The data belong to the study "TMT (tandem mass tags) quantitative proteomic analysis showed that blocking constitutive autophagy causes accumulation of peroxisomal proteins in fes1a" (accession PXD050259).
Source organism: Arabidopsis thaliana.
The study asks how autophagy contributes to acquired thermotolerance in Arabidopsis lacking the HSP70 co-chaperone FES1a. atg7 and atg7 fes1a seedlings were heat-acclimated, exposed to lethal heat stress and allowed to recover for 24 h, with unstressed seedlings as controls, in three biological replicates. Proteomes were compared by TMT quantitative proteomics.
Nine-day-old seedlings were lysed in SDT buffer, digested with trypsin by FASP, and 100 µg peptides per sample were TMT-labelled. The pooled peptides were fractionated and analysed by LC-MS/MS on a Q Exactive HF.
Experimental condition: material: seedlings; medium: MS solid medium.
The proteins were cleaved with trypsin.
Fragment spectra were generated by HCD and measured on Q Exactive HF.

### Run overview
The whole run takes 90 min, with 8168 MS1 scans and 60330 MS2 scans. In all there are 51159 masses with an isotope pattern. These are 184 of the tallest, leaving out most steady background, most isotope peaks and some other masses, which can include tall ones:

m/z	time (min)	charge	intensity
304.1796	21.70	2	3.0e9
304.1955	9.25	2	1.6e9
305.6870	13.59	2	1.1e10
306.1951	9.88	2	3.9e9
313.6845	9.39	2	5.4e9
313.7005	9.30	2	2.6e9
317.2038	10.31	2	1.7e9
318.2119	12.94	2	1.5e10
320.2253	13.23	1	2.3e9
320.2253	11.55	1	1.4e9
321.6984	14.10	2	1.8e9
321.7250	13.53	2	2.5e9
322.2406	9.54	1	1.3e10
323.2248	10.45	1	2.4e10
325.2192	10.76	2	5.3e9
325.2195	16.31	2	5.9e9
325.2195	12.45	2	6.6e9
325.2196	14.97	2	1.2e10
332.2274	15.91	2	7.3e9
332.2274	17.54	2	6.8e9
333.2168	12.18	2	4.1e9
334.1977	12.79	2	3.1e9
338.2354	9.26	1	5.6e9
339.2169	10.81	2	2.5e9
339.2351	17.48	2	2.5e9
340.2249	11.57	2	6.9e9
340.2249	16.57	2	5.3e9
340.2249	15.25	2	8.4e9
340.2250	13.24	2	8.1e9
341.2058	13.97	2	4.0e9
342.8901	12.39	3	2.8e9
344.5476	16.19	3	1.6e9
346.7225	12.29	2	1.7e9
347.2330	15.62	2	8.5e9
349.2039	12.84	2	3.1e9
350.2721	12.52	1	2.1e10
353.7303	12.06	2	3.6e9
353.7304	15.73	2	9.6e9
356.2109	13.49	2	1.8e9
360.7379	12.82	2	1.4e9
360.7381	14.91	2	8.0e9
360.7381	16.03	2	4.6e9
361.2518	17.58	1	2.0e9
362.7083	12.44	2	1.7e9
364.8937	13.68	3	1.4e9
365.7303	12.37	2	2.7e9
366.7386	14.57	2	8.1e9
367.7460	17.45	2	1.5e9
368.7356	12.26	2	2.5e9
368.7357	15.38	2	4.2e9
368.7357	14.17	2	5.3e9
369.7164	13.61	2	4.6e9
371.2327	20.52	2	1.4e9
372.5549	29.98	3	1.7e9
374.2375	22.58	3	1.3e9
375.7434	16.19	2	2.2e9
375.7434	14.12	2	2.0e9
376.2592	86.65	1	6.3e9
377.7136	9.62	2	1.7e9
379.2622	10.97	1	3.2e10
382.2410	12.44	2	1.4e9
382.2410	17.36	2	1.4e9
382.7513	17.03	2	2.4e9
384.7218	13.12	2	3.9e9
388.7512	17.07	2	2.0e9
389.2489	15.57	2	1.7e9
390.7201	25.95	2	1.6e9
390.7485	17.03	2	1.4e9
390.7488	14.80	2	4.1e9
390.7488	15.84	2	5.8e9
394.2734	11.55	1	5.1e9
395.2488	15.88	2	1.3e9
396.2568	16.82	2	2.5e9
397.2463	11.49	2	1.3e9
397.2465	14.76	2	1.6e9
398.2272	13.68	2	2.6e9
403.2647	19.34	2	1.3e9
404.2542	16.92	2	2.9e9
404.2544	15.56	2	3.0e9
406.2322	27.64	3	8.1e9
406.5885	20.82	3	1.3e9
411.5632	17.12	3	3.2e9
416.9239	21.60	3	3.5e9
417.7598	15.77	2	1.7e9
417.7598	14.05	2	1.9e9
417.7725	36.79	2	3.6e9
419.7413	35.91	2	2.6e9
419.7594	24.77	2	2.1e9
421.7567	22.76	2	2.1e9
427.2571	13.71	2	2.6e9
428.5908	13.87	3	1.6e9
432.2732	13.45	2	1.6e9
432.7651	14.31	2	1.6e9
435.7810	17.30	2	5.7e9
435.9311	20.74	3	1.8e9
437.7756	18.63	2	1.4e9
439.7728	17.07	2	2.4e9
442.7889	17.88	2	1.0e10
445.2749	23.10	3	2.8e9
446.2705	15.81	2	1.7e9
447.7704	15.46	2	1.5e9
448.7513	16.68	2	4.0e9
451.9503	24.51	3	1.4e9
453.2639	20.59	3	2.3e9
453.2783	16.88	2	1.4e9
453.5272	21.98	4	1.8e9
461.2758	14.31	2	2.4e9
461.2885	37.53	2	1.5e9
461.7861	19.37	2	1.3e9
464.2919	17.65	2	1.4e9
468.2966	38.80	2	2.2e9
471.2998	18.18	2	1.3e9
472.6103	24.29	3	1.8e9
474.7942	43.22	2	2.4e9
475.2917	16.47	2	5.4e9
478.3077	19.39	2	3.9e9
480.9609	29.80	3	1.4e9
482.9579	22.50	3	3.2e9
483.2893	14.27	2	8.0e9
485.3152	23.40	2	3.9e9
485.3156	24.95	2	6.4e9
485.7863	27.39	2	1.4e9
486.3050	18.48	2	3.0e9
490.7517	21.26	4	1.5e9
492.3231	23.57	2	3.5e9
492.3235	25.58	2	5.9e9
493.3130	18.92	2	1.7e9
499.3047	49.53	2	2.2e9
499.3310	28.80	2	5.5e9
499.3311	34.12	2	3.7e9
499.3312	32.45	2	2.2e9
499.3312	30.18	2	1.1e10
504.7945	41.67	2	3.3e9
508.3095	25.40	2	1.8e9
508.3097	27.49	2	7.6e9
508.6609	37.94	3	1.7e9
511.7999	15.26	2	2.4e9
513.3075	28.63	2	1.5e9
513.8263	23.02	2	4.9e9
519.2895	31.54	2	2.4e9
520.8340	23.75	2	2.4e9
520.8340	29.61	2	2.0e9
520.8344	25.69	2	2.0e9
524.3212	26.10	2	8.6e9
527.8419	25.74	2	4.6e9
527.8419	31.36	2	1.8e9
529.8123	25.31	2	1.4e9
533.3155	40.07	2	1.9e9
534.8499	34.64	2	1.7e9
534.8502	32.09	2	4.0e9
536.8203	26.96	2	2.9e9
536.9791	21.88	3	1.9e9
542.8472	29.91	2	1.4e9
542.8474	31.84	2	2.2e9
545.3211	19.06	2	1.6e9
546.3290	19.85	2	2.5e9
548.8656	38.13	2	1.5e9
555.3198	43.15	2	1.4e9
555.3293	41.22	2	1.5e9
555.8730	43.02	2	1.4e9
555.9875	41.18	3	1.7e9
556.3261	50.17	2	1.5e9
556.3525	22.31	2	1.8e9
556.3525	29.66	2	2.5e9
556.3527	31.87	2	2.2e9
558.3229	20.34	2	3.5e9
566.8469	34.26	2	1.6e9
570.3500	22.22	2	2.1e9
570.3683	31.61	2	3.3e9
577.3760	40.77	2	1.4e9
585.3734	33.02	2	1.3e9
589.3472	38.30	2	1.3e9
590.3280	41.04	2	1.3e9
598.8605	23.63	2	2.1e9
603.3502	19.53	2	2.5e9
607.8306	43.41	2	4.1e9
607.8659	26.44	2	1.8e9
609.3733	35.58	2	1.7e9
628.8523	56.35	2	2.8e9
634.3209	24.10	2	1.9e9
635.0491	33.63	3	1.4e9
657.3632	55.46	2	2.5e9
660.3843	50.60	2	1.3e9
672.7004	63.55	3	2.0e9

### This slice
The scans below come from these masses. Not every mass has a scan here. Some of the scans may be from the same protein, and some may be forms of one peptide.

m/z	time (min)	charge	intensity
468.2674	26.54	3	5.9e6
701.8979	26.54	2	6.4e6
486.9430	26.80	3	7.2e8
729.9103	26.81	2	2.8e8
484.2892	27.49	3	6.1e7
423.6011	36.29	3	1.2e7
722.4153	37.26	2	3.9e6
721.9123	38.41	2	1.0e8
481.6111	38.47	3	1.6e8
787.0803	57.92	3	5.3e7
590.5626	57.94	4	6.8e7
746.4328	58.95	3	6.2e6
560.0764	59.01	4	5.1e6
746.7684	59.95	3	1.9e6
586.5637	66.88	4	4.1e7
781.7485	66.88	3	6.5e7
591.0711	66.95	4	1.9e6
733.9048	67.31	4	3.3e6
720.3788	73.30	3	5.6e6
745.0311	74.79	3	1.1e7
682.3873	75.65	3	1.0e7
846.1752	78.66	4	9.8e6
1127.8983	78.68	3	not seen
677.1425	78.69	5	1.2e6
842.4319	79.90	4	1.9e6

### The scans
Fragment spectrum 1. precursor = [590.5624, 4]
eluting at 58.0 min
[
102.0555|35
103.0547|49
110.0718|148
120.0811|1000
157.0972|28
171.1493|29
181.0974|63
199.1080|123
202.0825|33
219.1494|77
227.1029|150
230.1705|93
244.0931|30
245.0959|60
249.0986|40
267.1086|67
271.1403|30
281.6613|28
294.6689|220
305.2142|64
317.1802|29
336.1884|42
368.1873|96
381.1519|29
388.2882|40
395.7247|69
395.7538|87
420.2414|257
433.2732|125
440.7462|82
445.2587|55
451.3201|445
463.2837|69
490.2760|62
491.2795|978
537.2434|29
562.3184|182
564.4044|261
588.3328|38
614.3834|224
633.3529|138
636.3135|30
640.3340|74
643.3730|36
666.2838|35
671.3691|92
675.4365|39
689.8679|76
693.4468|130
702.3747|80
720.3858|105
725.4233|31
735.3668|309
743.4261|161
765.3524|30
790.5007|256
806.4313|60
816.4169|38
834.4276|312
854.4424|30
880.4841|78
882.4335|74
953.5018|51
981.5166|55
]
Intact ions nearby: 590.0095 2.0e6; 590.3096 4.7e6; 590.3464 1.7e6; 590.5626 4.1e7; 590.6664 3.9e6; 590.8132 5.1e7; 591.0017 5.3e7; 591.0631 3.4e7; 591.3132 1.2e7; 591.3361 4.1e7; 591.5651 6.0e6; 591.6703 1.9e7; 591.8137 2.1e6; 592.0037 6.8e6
Proposed peptides:
1. [+304.2071]-DAPM[+15.9949]FVVGVNEHEYK[+304.2071]: 99%
From: Glyceraldehyde-3-phosphate dehydrogenase GAPC1, cytosolic (GAPC1, P25858) (or a close relative)
Labelled peaks:
451.32 → y1
614.38 → y2
743.43 → y3
880.48 → y4
440.75 → y4(2+)
640.33 → y8(2+)
689.87 → y9(2+)
420.24 → b1
491.28 → b2
588.33 → b3
735.37 → b4
882.43 → b5
671.37 → b4-64
463.28 → a2
854.44 → a5
157.10 → int(VG)
244.09 → int(NE)
245.10 → int(PM[+15.9949])
249.10 → int(EH-18)
267.11 → int(EH)
271.14 → int(GVN)
381.15 → int(NEH)
102.06 → immonium E
110.07 → immonium H
120.08 → immonium F
305.21 → intact tag
Looks chimeric with: [+304.2071]-QEASNFPELK[+304.2071] (3+, m/z 591.00): b2 562.32, y2 564.40, b3 633.35, y3 693.45, b4 720.39, y4 790.50, b5 834.43

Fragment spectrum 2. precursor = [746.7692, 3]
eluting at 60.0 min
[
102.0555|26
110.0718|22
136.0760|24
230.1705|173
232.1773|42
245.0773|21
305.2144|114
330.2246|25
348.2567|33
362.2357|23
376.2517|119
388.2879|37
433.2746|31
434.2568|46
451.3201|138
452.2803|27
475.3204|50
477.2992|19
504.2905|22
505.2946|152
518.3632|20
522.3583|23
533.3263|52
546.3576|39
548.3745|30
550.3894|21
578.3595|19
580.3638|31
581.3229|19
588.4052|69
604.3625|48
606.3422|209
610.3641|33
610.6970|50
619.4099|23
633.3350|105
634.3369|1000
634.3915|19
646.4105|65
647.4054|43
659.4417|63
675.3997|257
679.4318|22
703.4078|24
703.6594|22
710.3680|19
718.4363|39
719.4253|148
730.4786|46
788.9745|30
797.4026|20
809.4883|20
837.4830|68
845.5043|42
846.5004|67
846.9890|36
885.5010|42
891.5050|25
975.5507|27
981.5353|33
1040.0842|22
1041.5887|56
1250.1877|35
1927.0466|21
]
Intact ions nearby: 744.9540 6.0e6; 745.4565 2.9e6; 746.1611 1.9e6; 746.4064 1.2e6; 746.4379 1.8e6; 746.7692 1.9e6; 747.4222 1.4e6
Proposed peptides:
1. [+304.2071]-FEESVTEK[+304.2071]VEK[+304.2071] with an M+1 precursor: 90%
From: Argininosuccinate lyase, chloroplastic (At5g10920, Q9LEU8)
Labelled peaks:
451.32 → y1
580.36 → y2
679.43 → y3
452.28 → b1
581.32 → b2
710.37 → b3
797.40 → b4
102.06 → immonium E
305.21 → intact tag

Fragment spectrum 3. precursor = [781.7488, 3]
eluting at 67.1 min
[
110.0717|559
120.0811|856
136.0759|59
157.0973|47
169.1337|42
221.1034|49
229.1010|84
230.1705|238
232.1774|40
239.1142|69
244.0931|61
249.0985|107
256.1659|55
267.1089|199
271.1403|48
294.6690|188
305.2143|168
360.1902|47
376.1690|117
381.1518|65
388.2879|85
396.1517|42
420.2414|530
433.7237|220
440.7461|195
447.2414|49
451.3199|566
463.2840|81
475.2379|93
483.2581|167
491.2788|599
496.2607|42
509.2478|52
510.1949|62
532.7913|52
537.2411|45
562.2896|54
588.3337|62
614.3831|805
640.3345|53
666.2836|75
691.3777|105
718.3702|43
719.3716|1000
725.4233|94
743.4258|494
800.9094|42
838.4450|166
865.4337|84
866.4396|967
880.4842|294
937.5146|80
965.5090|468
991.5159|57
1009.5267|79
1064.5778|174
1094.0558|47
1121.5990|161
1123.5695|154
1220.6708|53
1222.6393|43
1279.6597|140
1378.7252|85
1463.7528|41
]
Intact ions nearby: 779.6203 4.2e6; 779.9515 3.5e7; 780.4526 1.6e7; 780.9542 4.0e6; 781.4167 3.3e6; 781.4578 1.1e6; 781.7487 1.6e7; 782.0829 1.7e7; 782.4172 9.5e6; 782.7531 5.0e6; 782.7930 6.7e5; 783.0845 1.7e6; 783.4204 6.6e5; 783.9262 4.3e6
Compared with scan 1, this peptide measures about 16.00 Da lighter. Shared peaks include scan 1's b2, b3, y1, y2, y3, y4, y4(2+) and y8(2+). Moved by the same mass: that scan's b4 to 719.37, b5 to 866.44.
Proposed peptides:
1. [+304.2071]-DAPMFVVGVNEHEYK[+304.2071]: 99%
From: Glyceraldehyde-3-phosphate dehydrogenase GAPC1, cytosolic (GAPC1, P25858) (or a close relative)
Labelled peaks:
451.32 → y1
614.38 → y2
743.43 → y3
880.48 → y4
440.75 → y4(2+)
1009.53 → y5
1123.57 → y6
562.29 → y6(2+)
1222.64 → y7
1279.66 → y8
640.33 → y8(2+)
1378.73 → y9
420.24 → b1
491.28 → b2
588.33 → b3
719.37 → b4
866.44 → b5
965.51 → b6
1064.58 → b7
1121.60 → b8
1220.67 → b9
1463.75 → b11
800.91 → b12(2+)
865.43 → b13(2+)
991.52 → y5-18
496.26 → y5-18(2+)
463.28 → a2
691.38 → a4
838.45 → a5
937.51 → a6
157.10 → int(VG)
229.10 → int(PM)
239.11 → int(EH-28)
244.09 → int(NE)
249.10 → int(EH-18)
256.17 → int(VVG)
267.11 → int(EH)
271.14 → int(GVN)
376.17 → int(PMF)
381.15 → int(NEH)
396.15 → int(EHE)
475.24 → int(PMFV)
510.19 → int(NEHE)
110.07 → immonium H
120.08 → immonium F
136.08 → immonium Y
305.21 → intact tag

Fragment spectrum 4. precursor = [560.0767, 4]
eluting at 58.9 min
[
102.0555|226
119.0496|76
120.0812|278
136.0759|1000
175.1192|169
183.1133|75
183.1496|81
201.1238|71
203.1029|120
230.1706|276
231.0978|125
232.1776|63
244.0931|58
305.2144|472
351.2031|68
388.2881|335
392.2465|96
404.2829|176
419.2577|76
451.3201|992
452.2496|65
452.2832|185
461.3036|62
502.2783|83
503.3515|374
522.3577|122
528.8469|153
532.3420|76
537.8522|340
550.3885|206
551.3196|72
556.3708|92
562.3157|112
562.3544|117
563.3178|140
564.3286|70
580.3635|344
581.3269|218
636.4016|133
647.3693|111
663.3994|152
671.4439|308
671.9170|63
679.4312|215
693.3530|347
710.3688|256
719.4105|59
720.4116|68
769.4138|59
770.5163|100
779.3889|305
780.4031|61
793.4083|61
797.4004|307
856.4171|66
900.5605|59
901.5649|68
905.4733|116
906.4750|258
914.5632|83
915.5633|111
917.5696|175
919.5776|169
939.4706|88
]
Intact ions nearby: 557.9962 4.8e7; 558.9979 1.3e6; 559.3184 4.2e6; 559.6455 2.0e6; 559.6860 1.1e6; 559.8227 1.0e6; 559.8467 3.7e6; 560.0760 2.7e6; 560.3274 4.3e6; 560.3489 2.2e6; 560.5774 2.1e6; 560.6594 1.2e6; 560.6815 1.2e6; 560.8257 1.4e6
Proposed peptides:
1. [+304.2071]-FEESVTEK[+304.2071]VEK[+304.2071]: 99%
From: Argininosuccinate lyase, chloroplastic (At5g10920, Q9LEU8)
Labelled peaks:
451.32 → y1
580.36 → y2
679.43 → y3
556.37 → y4(2+)
452.28 → b1
581.33 → b2
710.37 → b3
797.40 → b4
562.35 → y2-18
563.32 → b2-18
779.39 → b4-18
663.40 → int(TEK[+304.2071])
102.06 → immonium E
120.08 → immonium F
305.21 → intact tag

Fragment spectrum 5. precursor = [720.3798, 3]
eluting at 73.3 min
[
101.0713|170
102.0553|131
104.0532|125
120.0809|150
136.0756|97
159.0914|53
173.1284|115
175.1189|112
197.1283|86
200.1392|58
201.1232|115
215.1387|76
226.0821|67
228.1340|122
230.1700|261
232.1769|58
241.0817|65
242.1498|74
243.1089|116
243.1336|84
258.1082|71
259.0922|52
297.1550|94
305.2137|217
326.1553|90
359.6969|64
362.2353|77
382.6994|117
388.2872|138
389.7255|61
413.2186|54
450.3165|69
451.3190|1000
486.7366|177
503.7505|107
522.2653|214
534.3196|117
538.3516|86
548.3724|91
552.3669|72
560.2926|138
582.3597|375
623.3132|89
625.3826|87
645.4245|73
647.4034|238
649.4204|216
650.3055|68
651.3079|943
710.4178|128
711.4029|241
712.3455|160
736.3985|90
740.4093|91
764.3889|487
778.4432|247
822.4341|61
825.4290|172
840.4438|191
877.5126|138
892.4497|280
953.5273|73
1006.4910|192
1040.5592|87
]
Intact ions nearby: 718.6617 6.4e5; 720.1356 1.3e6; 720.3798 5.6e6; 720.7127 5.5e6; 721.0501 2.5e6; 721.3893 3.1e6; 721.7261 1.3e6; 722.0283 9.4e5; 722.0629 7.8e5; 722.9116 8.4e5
Proposed peptides:
1. [+304.2071]-GC[+57.0215]ELQNLSLEEMK[+304.2071]: 99%
From: Argininosuccinate lyase, chloroplastic (At5g10920, Q9LEU8)
Labelled peaks:
451.32 → y1
582.36 → y2
711.40 → y3
840.44 → y4
953.53 → y5
1040.56 → y6
362.24 → b1
522.27 → b2
651.31 → b3
764.39 → b4
892.45 → b5
1006.49 → b6
822.43 → y4-18
623.31 → a3
736.40 → a4
173.13 → int(LS-28)
200.14 → int(NL-28)
201.12 → int(LS)
215.14 → int(EL-28)
228.13 → int(NL)
241.08 → int(EE-18)
242.15 → int(LQ)
243.11 → int(QN)
243.13 → int(EL)
259.09 → int(EE)
101.07 → immonium Q
102.06 → immonium E
104.05 → immonium M
305.21 → intact tag

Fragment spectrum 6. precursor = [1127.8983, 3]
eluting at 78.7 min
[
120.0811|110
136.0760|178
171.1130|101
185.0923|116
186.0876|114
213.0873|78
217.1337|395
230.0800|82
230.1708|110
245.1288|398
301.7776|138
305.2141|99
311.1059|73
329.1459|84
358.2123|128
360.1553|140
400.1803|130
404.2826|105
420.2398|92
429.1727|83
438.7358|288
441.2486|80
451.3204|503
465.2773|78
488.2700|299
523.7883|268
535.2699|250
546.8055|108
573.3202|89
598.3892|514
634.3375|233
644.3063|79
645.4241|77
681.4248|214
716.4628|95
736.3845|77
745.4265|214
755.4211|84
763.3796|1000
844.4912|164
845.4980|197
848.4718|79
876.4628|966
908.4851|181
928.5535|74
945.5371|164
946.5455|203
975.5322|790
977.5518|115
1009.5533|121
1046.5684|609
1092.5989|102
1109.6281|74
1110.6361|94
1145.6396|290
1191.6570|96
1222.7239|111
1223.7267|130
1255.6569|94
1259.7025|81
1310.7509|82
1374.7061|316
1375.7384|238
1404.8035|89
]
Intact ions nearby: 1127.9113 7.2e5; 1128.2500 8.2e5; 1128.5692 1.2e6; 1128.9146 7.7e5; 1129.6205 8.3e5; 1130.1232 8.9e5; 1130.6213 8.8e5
Proposed peptides:
1. [+304.2071]-DDVELVAVNDPFITTEYM[+15.9949]TYM[+15.9949]FK[+304.2071]: 99%
From: Glyceraldehyde-3-phosphate dehydrogenase GAPC1, cytosolic (GAPC1, P25858) (or a close relative)
Labelled peaks:
451.32 → y1
598.39 → y2
745.43 → y3
908.49 → y4
420.24 → b1
535.27 → b2
634.34 → b3
763.38 → b4
876.46 → b5
975.53 → b6
1046.57 → b7
1145.64 → b8
1374.71 → b10
681.42 → y3-64
844.49 → y4-64
945.54 → y5-64
848.47 → a5
171.11 → int(VA)
185.09 → int(DP-28)
213.09 → int(DP)
217.13 → int(PF-28)
245.13 → int(PF)
311.11 → int(YM[+15.9949])
329.15 → int(VND)
358.21 → int(PFI)
360.16 → int(DPF)
400.18 → int(AVND)
120.08 → immonium F
136.08 → immonium Y
305.21 → intact tag

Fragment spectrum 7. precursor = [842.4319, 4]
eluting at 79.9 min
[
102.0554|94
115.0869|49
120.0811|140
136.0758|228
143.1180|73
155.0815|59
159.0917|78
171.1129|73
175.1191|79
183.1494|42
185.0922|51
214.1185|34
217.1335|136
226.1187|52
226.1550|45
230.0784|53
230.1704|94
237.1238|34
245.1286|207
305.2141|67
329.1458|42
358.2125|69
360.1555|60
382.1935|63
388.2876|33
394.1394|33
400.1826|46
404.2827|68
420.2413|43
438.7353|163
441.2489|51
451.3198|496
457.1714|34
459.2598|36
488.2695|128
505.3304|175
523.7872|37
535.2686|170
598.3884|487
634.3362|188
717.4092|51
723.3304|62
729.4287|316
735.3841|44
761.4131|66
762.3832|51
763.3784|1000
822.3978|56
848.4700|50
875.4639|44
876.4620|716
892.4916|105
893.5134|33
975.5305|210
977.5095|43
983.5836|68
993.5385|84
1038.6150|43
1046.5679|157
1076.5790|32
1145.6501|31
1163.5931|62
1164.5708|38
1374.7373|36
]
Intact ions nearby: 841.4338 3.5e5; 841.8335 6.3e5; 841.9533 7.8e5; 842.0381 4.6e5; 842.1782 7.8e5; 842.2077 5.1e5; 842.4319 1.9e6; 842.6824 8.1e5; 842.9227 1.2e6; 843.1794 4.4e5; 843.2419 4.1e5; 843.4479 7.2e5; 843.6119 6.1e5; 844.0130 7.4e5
Proposed peptides:
1. [+304.2071]-DDVELVAVNDPFITTEYM[+15.9949]TYMFK[+304.2071] with an M+1 precursor: 95%
From: Glyceraldehyde-3-phosphate dehydrogenase GAPC1, cytosolic (GAPC1, P25858) (or a close relative)
Labelled peaks:
451.32 → y1
598.39 → y2
729.43 → y3
892.49 → y4
993.54 → y5
420.24 → b1
535.27 → b2
634.34 → b3
763.38 → b4
876.46 → b5
975.53 → b6
1046.57 → b7
875.46 → y4-17
488.27 → y5-18(2+)
1076.58 → y6-64
735.38 → a4
848.47 → a5
143.12 → int(VA-28)
171.11 → int(VA)
214.12 → int(VN)
217.13 → int(PF-28)
230.08 → int(ND)
245.13 → int(PF)
329.15 → int(VND)
358.21 → int(PFI)
360.16 → int(DPF)
400.18 → int(AVND)
459.26 → int(PFIT)
102.06 → immonium E
120.08 → immonium F
136.08 → immonium Y
305.21 → intact tag

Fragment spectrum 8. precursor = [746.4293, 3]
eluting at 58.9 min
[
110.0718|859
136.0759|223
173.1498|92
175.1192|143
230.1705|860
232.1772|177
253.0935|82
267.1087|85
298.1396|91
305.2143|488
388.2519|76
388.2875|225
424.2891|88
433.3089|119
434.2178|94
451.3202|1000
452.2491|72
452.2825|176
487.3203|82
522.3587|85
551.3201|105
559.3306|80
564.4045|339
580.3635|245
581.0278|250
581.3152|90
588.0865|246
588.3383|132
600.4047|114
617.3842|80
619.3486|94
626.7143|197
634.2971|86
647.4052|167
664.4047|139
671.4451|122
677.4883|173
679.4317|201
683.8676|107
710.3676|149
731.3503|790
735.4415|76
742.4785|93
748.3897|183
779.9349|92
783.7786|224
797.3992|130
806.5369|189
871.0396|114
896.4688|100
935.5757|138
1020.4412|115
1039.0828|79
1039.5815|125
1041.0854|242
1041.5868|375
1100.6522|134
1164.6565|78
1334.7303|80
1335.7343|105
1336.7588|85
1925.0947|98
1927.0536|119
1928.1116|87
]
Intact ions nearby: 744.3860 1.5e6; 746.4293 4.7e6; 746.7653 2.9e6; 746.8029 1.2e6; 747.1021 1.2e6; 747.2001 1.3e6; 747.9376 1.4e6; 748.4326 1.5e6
Same neutral mass as scan 4, at another charge and at about the same time. The peaks in common include that scan's b1, b3, b4, y1, y2 and y3.
Proposed peptides:
1. [+304.2071]-FEESVTEK[+304.2071]VEK[+304.2071]: 90%
From: Argininosuccinate lyase, chloroplastic (At5g10920, Q9LEU8)
Labelled peaks:
451.32 → y1
580.36 → y2
679.43 → y3
452.28 → b1
710.37 → b3
797.40 → b4
896.47 → b5
779.93 → b8(2+)
433.31 → y1-18
424.29 → a1
305.21 → intact tag

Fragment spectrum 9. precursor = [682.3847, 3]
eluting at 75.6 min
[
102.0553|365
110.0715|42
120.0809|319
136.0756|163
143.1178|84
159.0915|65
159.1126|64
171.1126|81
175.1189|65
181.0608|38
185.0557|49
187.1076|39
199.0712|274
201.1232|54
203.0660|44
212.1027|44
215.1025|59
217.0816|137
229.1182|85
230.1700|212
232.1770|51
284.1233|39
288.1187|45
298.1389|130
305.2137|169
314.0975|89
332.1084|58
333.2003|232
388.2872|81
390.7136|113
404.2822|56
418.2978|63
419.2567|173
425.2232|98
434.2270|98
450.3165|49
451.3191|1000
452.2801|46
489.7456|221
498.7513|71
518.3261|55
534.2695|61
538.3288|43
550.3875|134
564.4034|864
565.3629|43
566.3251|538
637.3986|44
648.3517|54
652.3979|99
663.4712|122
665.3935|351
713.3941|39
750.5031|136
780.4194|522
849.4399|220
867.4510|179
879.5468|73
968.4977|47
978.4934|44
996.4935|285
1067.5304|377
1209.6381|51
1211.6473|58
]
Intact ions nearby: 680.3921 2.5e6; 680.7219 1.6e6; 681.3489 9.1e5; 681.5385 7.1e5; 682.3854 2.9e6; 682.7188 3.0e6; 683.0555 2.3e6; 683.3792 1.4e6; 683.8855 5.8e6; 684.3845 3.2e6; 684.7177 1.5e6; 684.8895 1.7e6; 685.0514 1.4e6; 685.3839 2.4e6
Proposed peptides:
1. [+304.2071]-NFVDSEAVESVLK[+304.2071]: 99%
From: hypothetical protein (AT9943_LOCUS15482, A0A7G2EWY0)
Labelled peaks:
451.32 → y1
564.40 → y2
663.47 → y3
750.50 → y4
879.55 → y5
419.26 → b1
566.33 → b2
665.39 → b3
780.42 → b4
867.45 → b5
996.49 → b6
1067.53 → b7
849.44 → b5-18
538.33 → a2
637.40 → a3
968.50 → a6
143.12 → int(AV-28)
159.11 → int(SV-28)
171.11 → int(AV)
185.06 → int(DS-18)
187.11 → int(SV)
199.07 → int(SE-18)
201.12 → int(VE-28)
203.07 → int(DS)
215.10 → int(VD)
217.08 → int(SE)
229.12 → int(VE)
288.12 → int(SEA)
314.10 → int(DSE-18)
332.11 → int(DSE)
102.06 → immonium E
120.08 → immonium F
305.21 → intact tag

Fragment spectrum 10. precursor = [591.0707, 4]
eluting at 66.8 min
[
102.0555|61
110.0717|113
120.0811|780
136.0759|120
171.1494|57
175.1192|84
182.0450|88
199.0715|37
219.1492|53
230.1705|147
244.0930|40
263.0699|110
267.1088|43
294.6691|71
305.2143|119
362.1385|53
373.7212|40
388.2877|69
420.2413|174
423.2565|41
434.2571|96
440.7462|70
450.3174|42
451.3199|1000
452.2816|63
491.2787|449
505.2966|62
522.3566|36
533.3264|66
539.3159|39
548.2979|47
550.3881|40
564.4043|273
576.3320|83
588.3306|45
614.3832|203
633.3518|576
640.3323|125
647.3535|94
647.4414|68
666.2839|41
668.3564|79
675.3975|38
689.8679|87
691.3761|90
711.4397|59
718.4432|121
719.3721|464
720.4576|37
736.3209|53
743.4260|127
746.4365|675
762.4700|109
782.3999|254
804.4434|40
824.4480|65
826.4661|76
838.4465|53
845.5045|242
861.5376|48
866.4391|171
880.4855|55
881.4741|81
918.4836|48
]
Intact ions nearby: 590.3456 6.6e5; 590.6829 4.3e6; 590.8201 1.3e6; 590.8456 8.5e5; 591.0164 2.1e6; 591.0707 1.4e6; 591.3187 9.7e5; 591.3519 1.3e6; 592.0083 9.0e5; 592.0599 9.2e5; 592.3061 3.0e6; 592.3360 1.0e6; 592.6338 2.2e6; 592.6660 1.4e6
Proposed peptides:
1. [+304.2071]-DAPM[+15.9949]FVVGVNEHEYK[+304.2071] with an M+2 precursor: 90%
From: Glyceraldehyde-3-phosphate dehydrogenase GAPC1, cytosolic (GAPC1, P25858) (or a close relative)
Labelled peaks:
451.32 → y1
614.38 → y2
743.43 → y3
880.49 → y4
440.75 → y4(2+)
640.33 → y8(2+)
689.87 → y9(2+)
420.24 → b1
491.28 → b2
588.33 → b3
102.06 → immonium E
110.07 → immonium H
120.08 → immonium F
136.08 → immonium Y
305.21 → intact tag

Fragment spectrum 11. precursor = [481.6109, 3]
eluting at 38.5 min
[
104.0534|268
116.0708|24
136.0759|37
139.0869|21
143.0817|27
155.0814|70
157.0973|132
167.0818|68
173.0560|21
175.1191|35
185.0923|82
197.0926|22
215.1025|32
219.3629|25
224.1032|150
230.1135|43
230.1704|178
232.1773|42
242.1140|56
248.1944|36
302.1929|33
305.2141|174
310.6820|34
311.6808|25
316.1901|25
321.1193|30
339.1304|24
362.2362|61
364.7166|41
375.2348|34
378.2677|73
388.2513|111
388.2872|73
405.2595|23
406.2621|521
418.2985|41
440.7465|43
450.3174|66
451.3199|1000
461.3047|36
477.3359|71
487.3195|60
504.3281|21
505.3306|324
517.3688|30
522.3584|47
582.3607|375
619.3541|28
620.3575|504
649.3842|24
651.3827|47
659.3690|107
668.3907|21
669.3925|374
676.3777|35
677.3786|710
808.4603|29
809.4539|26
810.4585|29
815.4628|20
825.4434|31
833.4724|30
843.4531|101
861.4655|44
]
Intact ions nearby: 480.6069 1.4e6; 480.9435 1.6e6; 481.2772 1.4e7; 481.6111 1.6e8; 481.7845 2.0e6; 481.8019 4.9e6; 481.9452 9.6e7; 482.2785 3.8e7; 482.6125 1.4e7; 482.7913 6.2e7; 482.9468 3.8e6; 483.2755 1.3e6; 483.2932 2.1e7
Proposed peptides:
1. [+304.2071]-TVDGPSMK[+304.2071]: 99%
From: Glyceraldehyde-3-phosphate dehydrogenase GAPC1, cytosolic (GAPC1, P25858) (or a close relative)
Labelled peaks:
451.32 → y1
582.36 → y2
669.39 → y3
406.26 → b1
505.33 → b2
620.36 → b3
677.38 → b4
861.47 → b6
651.38 → y3-18
487.32 → b2-18
659.37 → b4-18
843.45 → b6-18
378.27 → a1
477.34 → a2
649.38 → a4
833.47 → a6
155.08 → int(GP)
157.10 → int(PS-28)
167.08 → int(PS-18)
173.06 → int(DG)
185.09 → int(PS)
215.10 → int(VD)
224.10 → int(GPS-18)
242.11 → int(GPS)
104.05 → immonium M
305.21 → intact tag

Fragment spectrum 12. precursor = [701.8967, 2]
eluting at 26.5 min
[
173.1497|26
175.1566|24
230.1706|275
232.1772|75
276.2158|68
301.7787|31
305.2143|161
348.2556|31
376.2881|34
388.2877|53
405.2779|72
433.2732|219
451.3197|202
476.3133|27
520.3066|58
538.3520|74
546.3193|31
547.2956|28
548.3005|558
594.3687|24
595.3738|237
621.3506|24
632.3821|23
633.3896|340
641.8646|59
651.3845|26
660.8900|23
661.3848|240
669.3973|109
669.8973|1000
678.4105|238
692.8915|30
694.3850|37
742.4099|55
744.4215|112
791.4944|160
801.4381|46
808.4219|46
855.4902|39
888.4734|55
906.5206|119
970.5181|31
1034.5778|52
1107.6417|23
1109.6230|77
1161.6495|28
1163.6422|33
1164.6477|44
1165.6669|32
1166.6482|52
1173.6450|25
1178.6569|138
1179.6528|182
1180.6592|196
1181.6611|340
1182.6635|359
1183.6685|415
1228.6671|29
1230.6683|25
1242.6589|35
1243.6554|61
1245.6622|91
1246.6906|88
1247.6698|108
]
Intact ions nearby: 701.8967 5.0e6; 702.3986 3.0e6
Proposed peptides:
1. [+304.2071]-QDIM[+15.9949]GSK[+304.2071]: 99%
From: Argininosuccinate lyase, chloroplastic (At5g10920, Q9LEU8)
Labelled peaks:
451.32 → y1
538.35 → y2
595.37 → y3
742.41 → y4
855.49 → y5
970.52 → y6
433.27 → b1
548.30 → b2
661.38 → b3
808.42 → b4
678.41 → y4-64
791.49 → y5-64
906.52 → y6-64
744.42 → b4-64
801.44 → b5-64
888.47 → b6-64
405.28 → a1
520.31 → a2
633.39 → a3
669.90 → precursor-64(2+)
692.89 → precursor-18(2+)
305.21 → intact tag

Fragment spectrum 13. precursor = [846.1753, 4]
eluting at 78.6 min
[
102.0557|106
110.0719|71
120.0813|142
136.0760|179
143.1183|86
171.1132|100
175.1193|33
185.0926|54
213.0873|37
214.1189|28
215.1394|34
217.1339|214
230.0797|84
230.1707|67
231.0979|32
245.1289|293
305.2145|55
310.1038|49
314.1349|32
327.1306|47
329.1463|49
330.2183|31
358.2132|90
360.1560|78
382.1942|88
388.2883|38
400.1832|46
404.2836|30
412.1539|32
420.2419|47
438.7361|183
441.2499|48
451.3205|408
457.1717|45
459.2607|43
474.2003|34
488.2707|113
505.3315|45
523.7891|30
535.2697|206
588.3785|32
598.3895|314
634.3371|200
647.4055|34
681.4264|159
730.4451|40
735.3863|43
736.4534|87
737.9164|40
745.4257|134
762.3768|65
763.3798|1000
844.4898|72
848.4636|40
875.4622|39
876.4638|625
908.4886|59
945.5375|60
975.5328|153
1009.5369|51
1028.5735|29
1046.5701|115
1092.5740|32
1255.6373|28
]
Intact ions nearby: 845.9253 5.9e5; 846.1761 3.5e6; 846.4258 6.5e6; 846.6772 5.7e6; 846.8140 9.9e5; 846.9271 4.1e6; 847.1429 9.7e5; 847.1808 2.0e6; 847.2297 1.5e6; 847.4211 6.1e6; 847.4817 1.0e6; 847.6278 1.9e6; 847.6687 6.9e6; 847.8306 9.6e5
The same neutral mass as scan 6, in a different charge state and at about the same time. The peaks in common include scan 6's b4, b5, b6, b7, y1, y2, y3 and y4.
Proposed peptides:
1. [+304.2071]-DDVELVAVNDPFITTEYM[+15.9949]TYM[+15.9949]FK[+304.2071]: 99%
From: Glyceraldehyde-3-phosphate dehydrogenase GAPC1, cytosolic (GAPC1, P25858) (or a close relative)
Labelled peaks:
451.32 → y1
598.39 → y2
745.43 → y3
908.49 → y4
1009.54 → y5
420.24 → b1
535.27 → b2
634.34 → b3
763.38 → b4
876.46 → b5
975.53 → b6
1046.57 → b7
681.43 → y3-64
844.49 → y4-64
945.54 → y5-64
1092.57 → y6-64
1255.64 → y7-64
735.39 → a4
848.46 → a5
143.12 → int(VA-28)
171.11 → int(VA)
185.09 → int(DP-28)
213.09 → int(DP)
214.12 → int(VN)
215.14 → int(IT)
217.13 → int(PF-28)
230.08 → int(ND)
231.10 → int(TE)
245.13 → int(PF)
327.13 → int(NDP)
329.15 → int(VND)
358.21 → int(PFI)
360.16 → int(DPF)
400.18 → int(AVND)
412.15 → int(YM[+15.9949]T)
459.26 → int(PFIT)
474.20 → int(NDPF)
102.06 → immonium E
120.08 → immonium F
136.08 → immonium Y
305.21 → intact tag

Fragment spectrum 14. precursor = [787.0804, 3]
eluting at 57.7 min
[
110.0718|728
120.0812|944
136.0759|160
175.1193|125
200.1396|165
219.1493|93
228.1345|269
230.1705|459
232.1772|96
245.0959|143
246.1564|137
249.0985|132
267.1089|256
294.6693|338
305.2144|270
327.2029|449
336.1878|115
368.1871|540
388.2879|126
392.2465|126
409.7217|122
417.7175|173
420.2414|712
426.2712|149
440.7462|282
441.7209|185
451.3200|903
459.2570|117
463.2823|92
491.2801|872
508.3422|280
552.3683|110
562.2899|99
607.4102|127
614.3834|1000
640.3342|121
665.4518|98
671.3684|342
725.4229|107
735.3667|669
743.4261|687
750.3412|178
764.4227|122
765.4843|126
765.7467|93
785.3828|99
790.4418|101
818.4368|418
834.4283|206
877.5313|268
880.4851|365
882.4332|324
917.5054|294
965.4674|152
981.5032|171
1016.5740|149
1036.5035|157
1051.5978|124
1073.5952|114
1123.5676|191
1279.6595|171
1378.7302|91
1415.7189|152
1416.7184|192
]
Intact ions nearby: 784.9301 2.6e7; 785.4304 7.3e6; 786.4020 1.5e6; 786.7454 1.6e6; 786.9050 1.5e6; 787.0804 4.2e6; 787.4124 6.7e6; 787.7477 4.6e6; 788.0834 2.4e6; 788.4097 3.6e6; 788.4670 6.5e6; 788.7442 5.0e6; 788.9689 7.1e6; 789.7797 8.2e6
Same neutral mass as scan 1, at another charge and at about the same time. Recurring here: that scan's b4, b5, y1, y2, y3, y4, y4(2+) and y8(2+).
Proposed peptides:
1. [+304.2071]-DAPM[+15.9949]FVVGVNEHEYK[+304.2071]: 99%
From: Glyceraldehyde-3-phosphate dehydrogenase GAPC1, cytosolic (GAPC1, P25858) (or a close relative)
Labelled peaks:
451.32 → y1
614.38 → y2
743.43 → y3
880.49 → y4
440.75 → y4(2+)
1123.57 → y6
562.29 → y6(2+)
1279.66 → y8
640.33 → y8(2+)
1378.73 → y9
420.24 → b1
491.28 → b2
735.37 → b4
882.43 → b5
981.50 → b6
671.37 → b4-64
818.44 → b5-64
917.51 → b6-64
1016.57 → b7-64
1073.60 → b8-64
392.25 → a1
463.28 → a2
765.75 → precursor-64(3+)
245.10 → int(PM[+15.9949])
249.10 → int(EH-18)
267.11 → int(EH)
110.07 → immonium H
120.08 → immonium F
136.08 → immonium Y
305.21 → intact tag

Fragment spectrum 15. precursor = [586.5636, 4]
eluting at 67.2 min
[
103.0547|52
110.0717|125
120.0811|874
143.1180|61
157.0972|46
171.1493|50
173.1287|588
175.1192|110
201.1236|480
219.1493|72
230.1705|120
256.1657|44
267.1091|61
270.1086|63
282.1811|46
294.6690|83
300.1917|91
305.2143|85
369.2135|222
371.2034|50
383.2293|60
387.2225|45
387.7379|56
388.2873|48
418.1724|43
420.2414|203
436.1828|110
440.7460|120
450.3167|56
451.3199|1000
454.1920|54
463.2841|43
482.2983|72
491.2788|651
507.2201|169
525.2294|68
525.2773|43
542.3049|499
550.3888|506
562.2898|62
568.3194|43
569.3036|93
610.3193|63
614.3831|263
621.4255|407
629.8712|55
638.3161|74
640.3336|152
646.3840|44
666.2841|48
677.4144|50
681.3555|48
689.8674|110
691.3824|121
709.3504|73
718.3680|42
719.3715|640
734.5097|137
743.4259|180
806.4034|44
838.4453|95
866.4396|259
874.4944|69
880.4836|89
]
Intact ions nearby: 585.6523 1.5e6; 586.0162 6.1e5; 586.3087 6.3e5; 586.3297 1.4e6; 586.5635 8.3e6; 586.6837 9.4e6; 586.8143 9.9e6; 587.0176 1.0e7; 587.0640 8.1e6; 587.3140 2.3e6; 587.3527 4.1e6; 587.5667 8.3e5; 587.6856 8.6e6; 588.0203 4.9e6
Same neutral mass as scan 3, at another charge and at about the same time. The peaks in common include that scan's b5, y1, y2, y3, y4, y4(2+), y6(2+) and y8(2+).
Proposed peptides:
1. [+304.2071]-DAPMFVVGVNEHEYK[+304.2071]: 99%
From: Glyceraldehyde-3-phosphate dehydrogenase GAPC1, cytosolic (GAPC1, P25858) (or a close relative)
Labelled peaks:
451.32 → y1
614.38 → y2
743.43 → y3
880.48 → y4
440.75 → y4(2+)
562.29 → y6(2+)
640.33 → y8(2+)
689.87 → y9(2+)
420.24 → b1
491.28 → b2
719.37 → b4
866.44 → b5
681.36 → y9-17(2+)
463.28 → a2
838.45 → a5
157.10 → int(VG)
256.17 → int(VVG)
267.11 → int(EH)
110.07 → immonium H
120.08 → immonium F
305.21 → intact tag

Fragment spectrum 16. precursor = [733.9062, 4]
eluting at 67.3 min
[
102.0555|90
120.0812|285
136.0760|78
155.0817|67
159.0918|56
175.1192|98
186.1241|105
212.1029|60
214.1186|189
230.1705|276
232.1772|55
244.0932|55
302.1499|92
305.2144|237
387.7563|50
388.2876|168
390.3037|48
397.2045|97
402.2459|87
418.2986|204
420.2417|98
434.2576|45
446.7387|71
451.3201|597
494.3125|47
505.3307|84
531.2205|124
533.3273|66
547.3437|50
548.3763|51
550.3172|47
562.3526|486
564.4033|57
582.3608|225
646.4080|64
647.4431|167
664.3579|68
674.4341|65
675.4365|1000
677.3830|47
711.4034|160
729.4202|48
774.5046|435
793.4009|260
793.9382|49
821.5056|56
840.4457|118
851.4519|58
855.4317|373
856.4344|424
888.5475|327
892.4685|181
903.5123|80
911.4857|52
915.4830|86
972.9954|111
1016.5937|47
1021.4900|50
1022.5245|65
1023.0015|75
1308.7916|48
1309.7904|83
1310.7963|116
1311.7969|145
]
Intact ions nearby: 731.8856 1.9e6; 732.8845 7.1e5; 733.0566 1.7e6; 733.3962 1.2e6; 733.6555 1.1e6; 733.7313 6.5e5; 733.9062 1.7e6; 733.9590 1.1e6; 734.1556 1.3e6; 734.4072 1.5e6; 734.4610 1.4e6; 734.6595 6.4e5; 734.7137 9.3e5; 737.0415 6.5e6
Proposed peptides:
1. [+304.2071]-ISGLVNVDGADEK[+304.2071]NAEEMK[+304.2071] with an M+1 precursor: 99%
From: hypothetical protein (AT9943_LOCUS15482, A0A7G2EWY0)
Labelled peaks:
451.32 → y1
582.36 → y2
711.40 → y3
840.45 → y4
911.49 → y5
729.42 → y7(2+)
793.94 → y8(2+)
851.45 → y9(2+)
915.48 → y11(2+)
973.00 → y12(2+)
1022.52 → y13(2+)
418.30 → b1
505.33 → b2
562.35 → b3
675.44 → b4
774.50 → b5
888.55 → b6
390.30 → a1
647.44 → a4
186.12 → int(VN-28)
214.12 → int(VN)
244.09 → int(DGA)
677.38 → int(DEK[+304.2071])
102.06 → immonium E
305.21 → intact tag

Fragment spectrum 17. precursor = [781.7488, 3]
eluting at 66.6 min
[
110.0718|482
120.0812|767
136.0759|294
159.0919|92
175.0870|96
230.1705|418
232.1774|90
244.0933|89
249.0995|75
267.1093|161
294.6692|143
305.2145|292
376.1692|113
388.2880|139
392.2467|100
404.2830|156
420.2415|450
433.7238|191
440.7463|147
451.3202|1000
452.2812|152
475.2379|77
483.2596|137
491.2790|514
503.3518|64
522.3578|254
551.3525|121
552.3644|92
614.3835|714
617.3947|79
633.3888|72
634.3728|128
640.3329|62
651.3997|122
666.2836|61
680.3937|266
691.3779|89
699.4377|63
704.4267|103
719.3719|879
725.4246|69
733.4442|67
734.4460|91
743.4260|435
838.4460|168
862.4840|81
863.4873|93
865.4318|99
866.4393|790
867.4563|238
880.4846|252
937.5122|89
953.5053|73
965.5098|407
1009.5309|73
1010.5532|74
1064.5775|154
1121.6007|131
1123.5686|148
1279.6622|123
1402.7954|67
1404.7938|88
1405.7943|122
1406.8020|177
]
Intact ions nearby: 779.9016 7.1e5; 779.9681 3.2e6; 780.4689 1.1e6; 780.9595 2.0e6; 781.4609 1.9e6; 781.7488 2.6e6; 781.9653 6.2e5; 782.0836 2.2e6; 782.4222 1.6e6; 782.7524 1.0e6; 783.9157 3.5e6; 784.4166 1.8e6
The same precursor as scan 3. Recurring here: that scan's y2, y3, y4, y4(2+), y5, y6, y8 and y8(2+).
Proposed peptides:
1. [+304.2071]-DAPMFVVGVNEHEYK[+304.2071]: 99%
From: Glyceraldehyde-3-phosphate dehydrogenase GAPC1, cytosolic (GAPC1, P25858) (or a close relative)
Labelled peaks:
451.32 → y1
614.38 → y2
743.43 → y3
880.48 → y4
440.75 → y4(2+)
1009.53 → y5
1123.57 → y6
1279.66 → y8
640.33 → y8(2+)
420.24 → b1
491.28 → b2
719.37 → b4
866.44 → b5
965.51 → b6
1064.58 → b7
1121.60 → b8
865.43 → b13(2+)
953.51 → y14-18(2+)
392.25 → a1
691.38 → a4
838.45 → a5
937.51 → a6
244.09 → int(NE)
249.10 → int(EH-18)
267.11 → int(EH)
376.17 → int(PMF)
475.24 → int(PMFV)
110.07 → immonium H
120.08 → immonium F
136.08 → immonium Y
305.21 → intact tag

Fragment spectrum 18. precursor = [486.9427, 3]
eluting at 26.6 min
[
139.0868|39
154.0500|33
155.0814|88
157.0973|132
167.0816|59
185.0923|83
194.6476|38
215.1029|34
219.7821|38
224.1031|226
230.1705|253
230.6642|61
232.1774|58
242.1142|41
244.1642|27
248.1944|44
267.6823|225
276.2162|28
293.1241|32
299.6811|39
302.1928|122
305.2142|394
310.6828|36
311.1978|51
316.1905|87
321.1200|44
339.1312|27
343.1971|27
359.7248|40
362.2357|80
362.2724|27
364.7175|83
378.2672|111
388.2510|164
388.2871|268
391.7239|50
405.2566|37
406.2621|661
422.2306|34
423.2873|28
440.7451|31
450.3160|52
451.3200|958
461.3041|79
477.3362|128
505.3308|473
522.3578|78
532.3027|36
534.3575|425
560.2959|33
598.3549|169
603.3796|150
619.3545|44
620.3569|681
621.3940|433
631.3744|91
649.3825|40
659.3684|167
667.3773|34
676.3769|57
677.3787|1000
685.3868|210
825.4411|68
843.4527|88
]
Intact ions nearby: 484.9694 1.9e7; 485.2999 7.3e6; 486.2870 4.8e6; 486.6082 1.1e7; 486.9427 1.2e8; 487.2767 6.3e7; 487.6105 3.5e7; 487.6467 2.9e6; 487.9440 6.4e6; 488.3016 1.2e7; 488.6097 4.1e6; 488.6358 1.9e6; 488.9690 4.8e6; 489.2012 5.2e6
Against scan 11, this peptide measures about 16.00 Da heavier. The peaks in common include scan 11's b1, b2, b3, b4 and y1. Moved by the same mass: scan 11's y2 to 598.35, y3 to 685.39.
Proposed peptides:
1. [+304.2071]-TVDGPSM[+15.9949]K[+304.2071]: 99%
From: Glyceraldehyde-3-phosphate dehydrogenase GAPC1, cytosolic (GAPC1, P25858) (or a close relative)
Labelled peaks:
451.32 → y1
598.35 → y2
299.68 → y2(2+)
685.39 → y3
343.20 → y3(2+)
391.72 → y4(2+)
406.26 → b1
505.33 → b2
620.36 → b3
677.38 → b4
534.36 → y2-64
267.68 → y2-64(2+)
667.38 → y3-18
311.20 → y3-64(2+)
359.72 → y4-64(2+)
659.37 → b4-18
843.45 → b6-18
378.27 → a1
477.34 → a2
649.38 → a4
155.08 → int(GP)
157.10 → int(PS-28)
167.08 → int(PS-18)
185.09 → int(PS)
215.10 → int(VD)
224.10 → int(GPS-18)
242.11 → int(GPS)
305.21 → intact tag

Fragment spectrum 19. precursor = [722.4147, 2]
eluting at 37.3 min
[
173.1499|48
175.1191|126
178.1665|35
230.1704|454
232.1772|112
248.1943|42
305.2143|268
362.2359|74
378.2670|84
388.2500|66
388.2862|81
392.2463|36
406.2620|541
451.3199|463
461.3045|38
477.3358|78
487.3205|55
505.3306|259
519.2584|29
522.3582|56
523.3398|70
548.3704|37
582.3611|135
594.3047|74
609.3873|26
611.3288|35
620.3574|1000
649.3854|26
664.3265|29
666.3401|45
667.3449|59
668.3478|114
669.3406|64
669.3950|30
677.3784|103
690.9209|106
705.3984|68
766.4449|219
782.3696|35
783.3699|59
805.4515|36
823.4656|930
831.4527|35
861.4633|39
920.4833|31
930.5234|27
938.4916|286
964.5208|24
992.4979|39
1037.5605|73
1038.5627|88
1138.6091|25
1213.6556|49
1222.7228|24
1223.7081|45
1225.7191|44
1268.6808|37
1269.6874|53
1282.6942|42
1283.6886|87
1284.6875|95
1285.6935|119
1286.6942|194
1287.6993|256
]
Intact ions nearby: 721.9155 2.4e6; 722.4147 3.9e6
Proposed peptides:
1. [+304.2071]-TVDGPSMK[+304.2071] with an M+1 precursor: 99%
From: Glyceraldehyde-3-phosphate dehydrogenase GAPC1, cytosolic (GAPC1, P25858) (or a close relative)
Labelled peaks:
451.32 → y1
582.36 → y2
669.40 → y3
766.44 → y4
823.47 → y5
938.49 → y6
1037.56 → y7
406.26 → b1
505.33 → b2
620.36 → b3
677.38 → b4
861.46 → b6
992.50 → b7
805.45 → y5-18
920.48 → y6-18
487.32 → b2-18
378.27 → a1
477.34 → a2
649.39 → a4
305.21 → intact tag
1038.56 → y7+i

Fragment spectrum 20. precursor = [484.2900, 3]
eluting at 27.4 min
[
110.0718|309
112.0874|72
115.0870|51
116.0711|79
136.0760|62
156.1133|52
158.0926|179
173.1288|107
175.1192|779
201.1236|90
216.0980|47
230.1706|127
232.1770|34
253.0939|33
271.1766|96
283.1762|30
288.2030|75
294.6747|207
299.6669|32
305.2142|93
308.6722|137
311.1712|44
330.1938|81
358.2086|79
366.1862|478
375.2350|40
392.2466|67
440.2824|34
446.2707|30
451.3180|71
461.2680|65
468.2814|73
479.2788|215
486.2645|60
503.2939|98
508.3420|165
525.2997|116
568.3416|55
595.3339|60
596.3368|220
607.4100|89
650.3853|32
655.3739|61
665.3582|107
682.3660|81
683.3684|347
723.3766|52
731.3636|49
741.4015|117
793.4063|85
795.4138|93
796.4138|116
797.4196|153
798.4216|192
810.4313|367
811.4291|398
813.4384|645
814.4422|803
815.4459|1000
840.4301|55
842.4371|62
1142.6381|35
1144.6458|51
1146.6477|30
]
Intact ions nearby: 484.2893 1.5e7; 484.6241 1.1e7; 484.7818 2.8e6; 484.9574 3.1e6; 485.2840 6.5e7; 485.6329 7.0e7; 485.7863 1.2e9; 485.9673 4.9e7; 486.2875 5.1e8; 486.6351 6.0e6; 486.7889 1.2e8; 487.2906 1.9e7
Proposed peptides:
1. [+304.2071]-SSHDIVGK[+304.2071]: 99%
From: Argininosuccinate lyase, chloroplastic (At5g10920, Q9LEU8)
Labelled peaks:
451.32 → y1
508.34 → y2
607.41 → y3
392.25 → b1
479.28 → b2
308.67 → b3(2+)
731.36 → b4
366.19 → b4(2+)
461.27 → b2-18
299.67 → b3-18(2+)
110.07 → immonium H
305.21 → intact tag

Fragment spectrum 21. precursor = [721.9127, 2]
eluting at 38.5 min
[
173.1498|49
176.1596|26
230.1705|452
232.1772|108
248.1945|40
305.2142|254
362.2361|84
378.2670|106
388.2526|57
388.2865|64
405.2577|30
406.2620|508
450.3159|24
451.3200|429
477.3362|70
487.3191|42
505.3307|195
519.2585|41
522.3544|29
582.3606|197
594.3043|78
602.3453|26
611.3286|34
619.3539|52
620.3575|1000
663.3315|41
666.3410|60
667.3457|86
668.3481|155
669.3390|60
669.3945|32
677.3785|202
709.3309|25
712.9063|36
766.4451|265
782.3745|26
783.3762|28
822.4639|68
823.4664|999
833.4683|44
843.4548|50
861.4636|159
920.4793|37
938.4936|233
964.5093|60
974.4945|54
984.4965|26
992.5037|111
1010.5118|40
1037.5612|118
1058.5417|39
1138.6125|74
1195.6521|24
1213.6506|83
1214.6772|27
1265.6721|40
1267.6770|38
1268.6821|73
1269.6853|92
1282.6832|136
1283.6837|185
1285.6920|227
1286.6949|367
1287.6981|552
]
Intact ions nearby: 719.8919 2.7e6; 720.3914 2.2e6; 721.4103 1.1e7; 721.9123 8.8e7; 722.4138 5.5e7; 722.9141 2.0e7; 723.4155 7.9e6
Same neutral mass as scan 11, at another charge and at about the same time. Recurring here: scan 11's b1, b2, b3, b4, b6, y1, y2 and y3.
Proposed peptides:
1. [+304.2071]-TVDGPSMK[+304.2071]: 99%
From: Glyceraldehyde-3-phosphate dehydrogenase GAPC1, cytosolic (GAPC1, P25858) (or a close relative)
Labelled peaks:
451.32 → y1
582.36 → y2
669.39 → y3
766.45 → y4
823.47 → y5
938.49 → y6
1037.56 → y7
406.26 → b1
505.33 → b2
620.36 → b3
677.38 → b4
861.46 → b6
992.50 → b7
920.48 → y6-18
487.32 → b2-18
602.35 → b3-18
843.45 → b6-18
974.49 → b7-18
378.27 → a1
477.34 → a2
833.47 → a6
964.51 → a7
712.91 → precursor-18(2+)
305.21 → intact tag

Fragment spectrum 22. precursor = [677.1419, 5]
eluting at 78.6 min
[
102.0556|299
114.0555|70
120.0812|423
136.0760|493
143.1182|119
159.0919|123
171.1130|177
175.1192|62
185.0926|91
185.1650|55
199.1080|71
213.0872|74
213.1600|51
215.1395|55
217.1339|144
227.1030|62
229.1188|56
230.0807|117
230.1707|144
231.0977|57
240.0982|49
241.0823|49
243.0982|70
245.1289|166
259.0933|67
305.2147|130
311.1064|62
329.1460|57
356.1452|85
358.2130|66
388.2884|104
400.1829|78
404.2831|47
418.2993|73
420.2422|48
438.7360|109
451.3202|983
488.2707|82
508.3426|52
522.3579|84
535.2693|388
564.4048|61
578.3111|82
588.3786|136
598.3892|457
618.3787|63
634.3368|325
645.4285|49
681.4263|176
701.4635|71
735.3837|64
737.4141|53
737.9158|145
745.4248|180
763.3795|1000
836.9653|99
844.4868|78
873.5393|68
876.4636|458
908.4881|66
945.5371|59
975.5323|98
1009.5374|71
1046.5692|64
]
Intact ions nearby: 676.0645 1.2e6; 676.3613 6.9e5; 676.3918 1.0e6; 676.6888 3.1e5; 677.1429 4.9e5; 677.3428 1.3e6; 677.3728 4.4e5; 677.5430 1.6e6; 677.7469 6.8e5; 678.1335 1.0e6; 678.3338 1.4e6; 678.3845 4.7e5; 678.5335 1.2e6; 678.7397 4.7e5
Same neutral mass as scan 6, at another charge and at about the same time. The peaks in common include that scan's b4, b5, b6, b7, y1, y2, y3 and y4.
Proposed peptides:
1. [+304.2071]-DDVELVAVNDPFITTEYM[+15.9949]TYM[+15.9949]FK[+304.2071]: 99%
From: Glyceraldehyde-3-phosphate dehydrogenase GAPC1, cytosolic (GAPC1, P25858) (or a close relative)
Labelled peaks:
451.32 → y1
598.39 → y2
745.42 → y3
908.49 → y4
1009.54 → y5
420.24 → b1
535.27 → b2
634.34 → b3
763.38 → b4
876.46 → b5
975.53 → b6
1046.57 → b7
681.43 → y3-64
844.49 → y4-64
945.54 → y5-64
735.38 → a4
143.12 → int(VA-28)
171.11 → int(VA)
185.09 → int(DP-28)
185.17 → int(LV-28)
213.09 → int(DP)
213.16 → int(LV)
215.14 → int(IT)
217.13 → int(PF-28)
229.12 → int(VE)
231.10 → int(TE)
245.13 → int(PF)
311.11 → int(YM[+15.9949])
329.15 → int(VND)
358.21 → int(PFI)
400.18 → int(AVND)
102.06 → immonium E
120.08 → immonium F
136.08 → immonium Y
305.21 → intact tag

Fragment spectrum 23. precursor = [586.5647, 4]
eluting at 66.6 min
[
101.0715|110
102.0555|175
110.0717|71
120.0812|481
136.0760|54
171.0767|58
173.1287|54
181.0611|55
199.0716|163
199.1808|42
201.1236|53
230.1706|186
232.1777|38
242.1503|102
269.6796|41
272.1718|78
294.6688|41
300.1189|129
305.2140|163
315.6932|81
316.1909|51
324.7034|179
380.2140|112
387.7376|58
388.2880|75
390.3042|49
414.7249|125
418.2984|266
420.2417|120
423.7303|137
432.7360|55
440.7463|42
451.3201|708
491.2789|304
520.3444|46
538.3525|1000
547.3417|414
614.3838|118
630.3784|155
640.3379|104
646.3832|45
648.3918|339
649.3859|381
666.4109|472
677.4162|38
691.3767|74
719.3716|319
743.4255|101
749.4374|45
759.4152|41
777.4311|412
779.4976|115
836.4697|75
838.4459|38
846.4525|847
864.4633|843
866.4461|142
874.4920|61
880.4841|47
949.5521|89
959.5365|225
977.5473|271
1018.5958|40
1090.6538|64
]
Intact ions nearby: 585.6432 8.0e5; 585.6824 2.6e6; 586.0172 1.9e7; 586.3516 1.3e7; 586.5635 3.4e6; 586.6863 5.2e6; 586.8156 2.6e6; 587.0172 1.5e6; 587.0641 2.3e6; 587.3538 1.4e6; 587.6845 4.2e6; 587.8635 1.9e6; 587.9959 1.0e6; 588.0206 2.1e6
Same precursor as scan 15. The peaks in common include scan 15's b4, b5, y1, y2, y3, y4, y4(2+) and y8(2+).
Proposed peptides:
1. [+304.2071]-DAPMFVVGVNEHEYK[+304.2071]: 99%
From: Glyceraldehyde-3-phosphate dehydrogenase GAPC1, cytosolic (GAPC1, P25858) (or a close relative)
Labelled peaks:
451.32 → y1
614.38 → y2
743.43 → y3
880.48 → y4
440.75 → y4(2+)
640.34 → y8(2+)
420.24 → b1
491.28 → b2
719.37 → b4
866.45 → b5
691.38 → a4
838.45 → a5
102.06 → immonium E
110.07 → immonium H
120.08 → immonium F
136.08 → immonium Y
305.21 → intact tag
Looks chimeric with: [+304.2071]-LETESLLQSK[+304.2071] (3+, m/z 586.02): y2 538.35, b2 547.34, b3 648.39, y3 666.41, b4 777.43, y4 779.50, b5 864.46, b6 977.55

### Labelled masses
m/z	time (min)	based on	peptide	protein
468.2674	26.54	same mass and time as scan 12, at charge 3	[+304.2071]-QDIM[+15.9949]GSK[+304.2071]	At5g10920
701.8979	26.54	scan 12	[+304.2071]-QDIM[+15.9949]GSK[+304.2071]	At5g10920
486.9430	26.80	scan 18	[+304.2071]-TVDGPSM[+15.9949]K[+304.2071]	GAPC1 (or a close relative)
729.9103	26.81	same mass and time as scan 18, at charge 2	[+304.2071]-TVDGPSM[+15.9949]K[+304.2071]	GAPC1 (or a close relative)
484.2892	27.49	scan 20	[+304.2071]-SSHDIVGK[+304.2071]	At5g10920
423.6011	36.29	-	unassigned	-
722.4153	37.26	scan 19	[+304.2071]-TVDGPSMK[+304.2071] with an M+1 precursor	GAPC1 (or a close relative)
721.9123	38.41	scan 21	[+304.2071]-TVDGPSMK[+304.2071]	GAPC1 (or a close relative)
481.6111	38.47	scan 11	[+304.2071]-TVDGPSMK[+304.2071]	GAPC1 (or a close relative)
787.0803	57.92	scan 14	[+304.2071]-DAPM[+15.9949]FVVGVNEHEYK[+304.2071]	GAPC1 (or a close relative)
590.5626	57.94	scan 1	[+304.2071]-DAPM[+15.9949]FVVGVNEHEYK[+304.2071]	GAPC1 (or a close relative)
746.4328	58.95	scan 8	[+304.2071]-FEESVTEK[+304.2071]VEK[+304.2071]	At5g10920
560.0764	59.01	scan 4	[+304.2071]-FEESVTEK[+304.2071]VEK[+304.2071]	At5g10920
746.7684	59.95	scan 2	[+304.2071]-FEESVTEK[+304.2071]VEK[+304.2071] with an M+1 precursor	At5g10920
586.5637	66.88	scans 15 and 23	[+304.2071]-DAPMFVVGVNEHEYK[+304.2071]	GAPC1 (or a close relative)
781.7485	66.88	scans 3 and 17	[+304.2071]-DAPMFVVGVNEHEYK[+304.2071]	GAPC1 (or a close relative)
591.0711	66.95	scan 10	[+304.2071]-DAPM[+15.9949]FVVGVNEHEYK[+304.2071] with an M+2 precursor	GAPC1 (or a close relative)
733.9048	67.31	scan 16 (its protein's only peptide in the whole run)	[+304.2071]-ISGLVNVDGADEK[+304.2071]NAEEMK[+304.2071] with an M+1 precursor	hypothetical protein (A0A7G2EWY0) (rests on one peptide)
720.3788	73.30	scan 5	[+304.2071]-GC[+57.0215]ELQNLSLEEMK[+304.2071]	At5g10920
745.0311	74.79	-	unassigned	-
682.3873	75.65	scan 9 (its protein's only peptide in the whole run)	[+304.2071]-NFVDSEAVESVLK[+304.2071]	hypothetical protein (A0A7G2EWY0) (rests on one peptide)
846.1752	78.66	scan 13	[+304.2071]-DDVELVAVNDPFITTEYM[+15.9949]TYM[+15.9949]FK[+304.2071]	GAPC1 (or a close relative)
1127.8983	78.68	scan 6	[+304.2071]-DDVELVAVNDPFITTEYM[+15.9949]TYM[+15.9949]FK[+304.2071]	GAPC1 (or a close relative)
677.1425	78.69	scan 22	[+304.2071]-DDVELVAVNDPFITTEYM[+15.9949]TYM[+15.9949]FK[+304.2071]	GAPC1 (or a close relative)
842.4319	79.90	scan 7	[+304.2071]-DDVELVAVNDPFITTEYM[+15.9949]TYMFK[+304.2071] with an M+1 precursor	GAPC1 (or a close relative)

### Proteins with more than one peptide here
- Scans 1, 3, 6, 7, 10, 11, 13, 14, 15, 17, 18, 19, 21, 22 and 23: 3 peptides of Glyceraldehyde-3-phosphate dehydrogenase GAPC1, cytosolic (GAPC1, P25858). These scans cover residues 28-50, 131-145 and 191-198 of its 338 residues. Each could also come from a close relative.
- Scans 2, 4, 5, 8, 12 and 20: 4 peptides of Argininosuccinate lyase, chloroplastic (At5g10920, Q9LEU8). These scans cover residues 65-75, 89-95, 439-446 and 455-467 of its 517 residues.
- Scans 9 and 16: 2 peptides of hypothetical protein (AT9943_LOCUS15482, A0A7G2EWY0). These scans cover residues 267-279 and 515-533 of its 875 residues.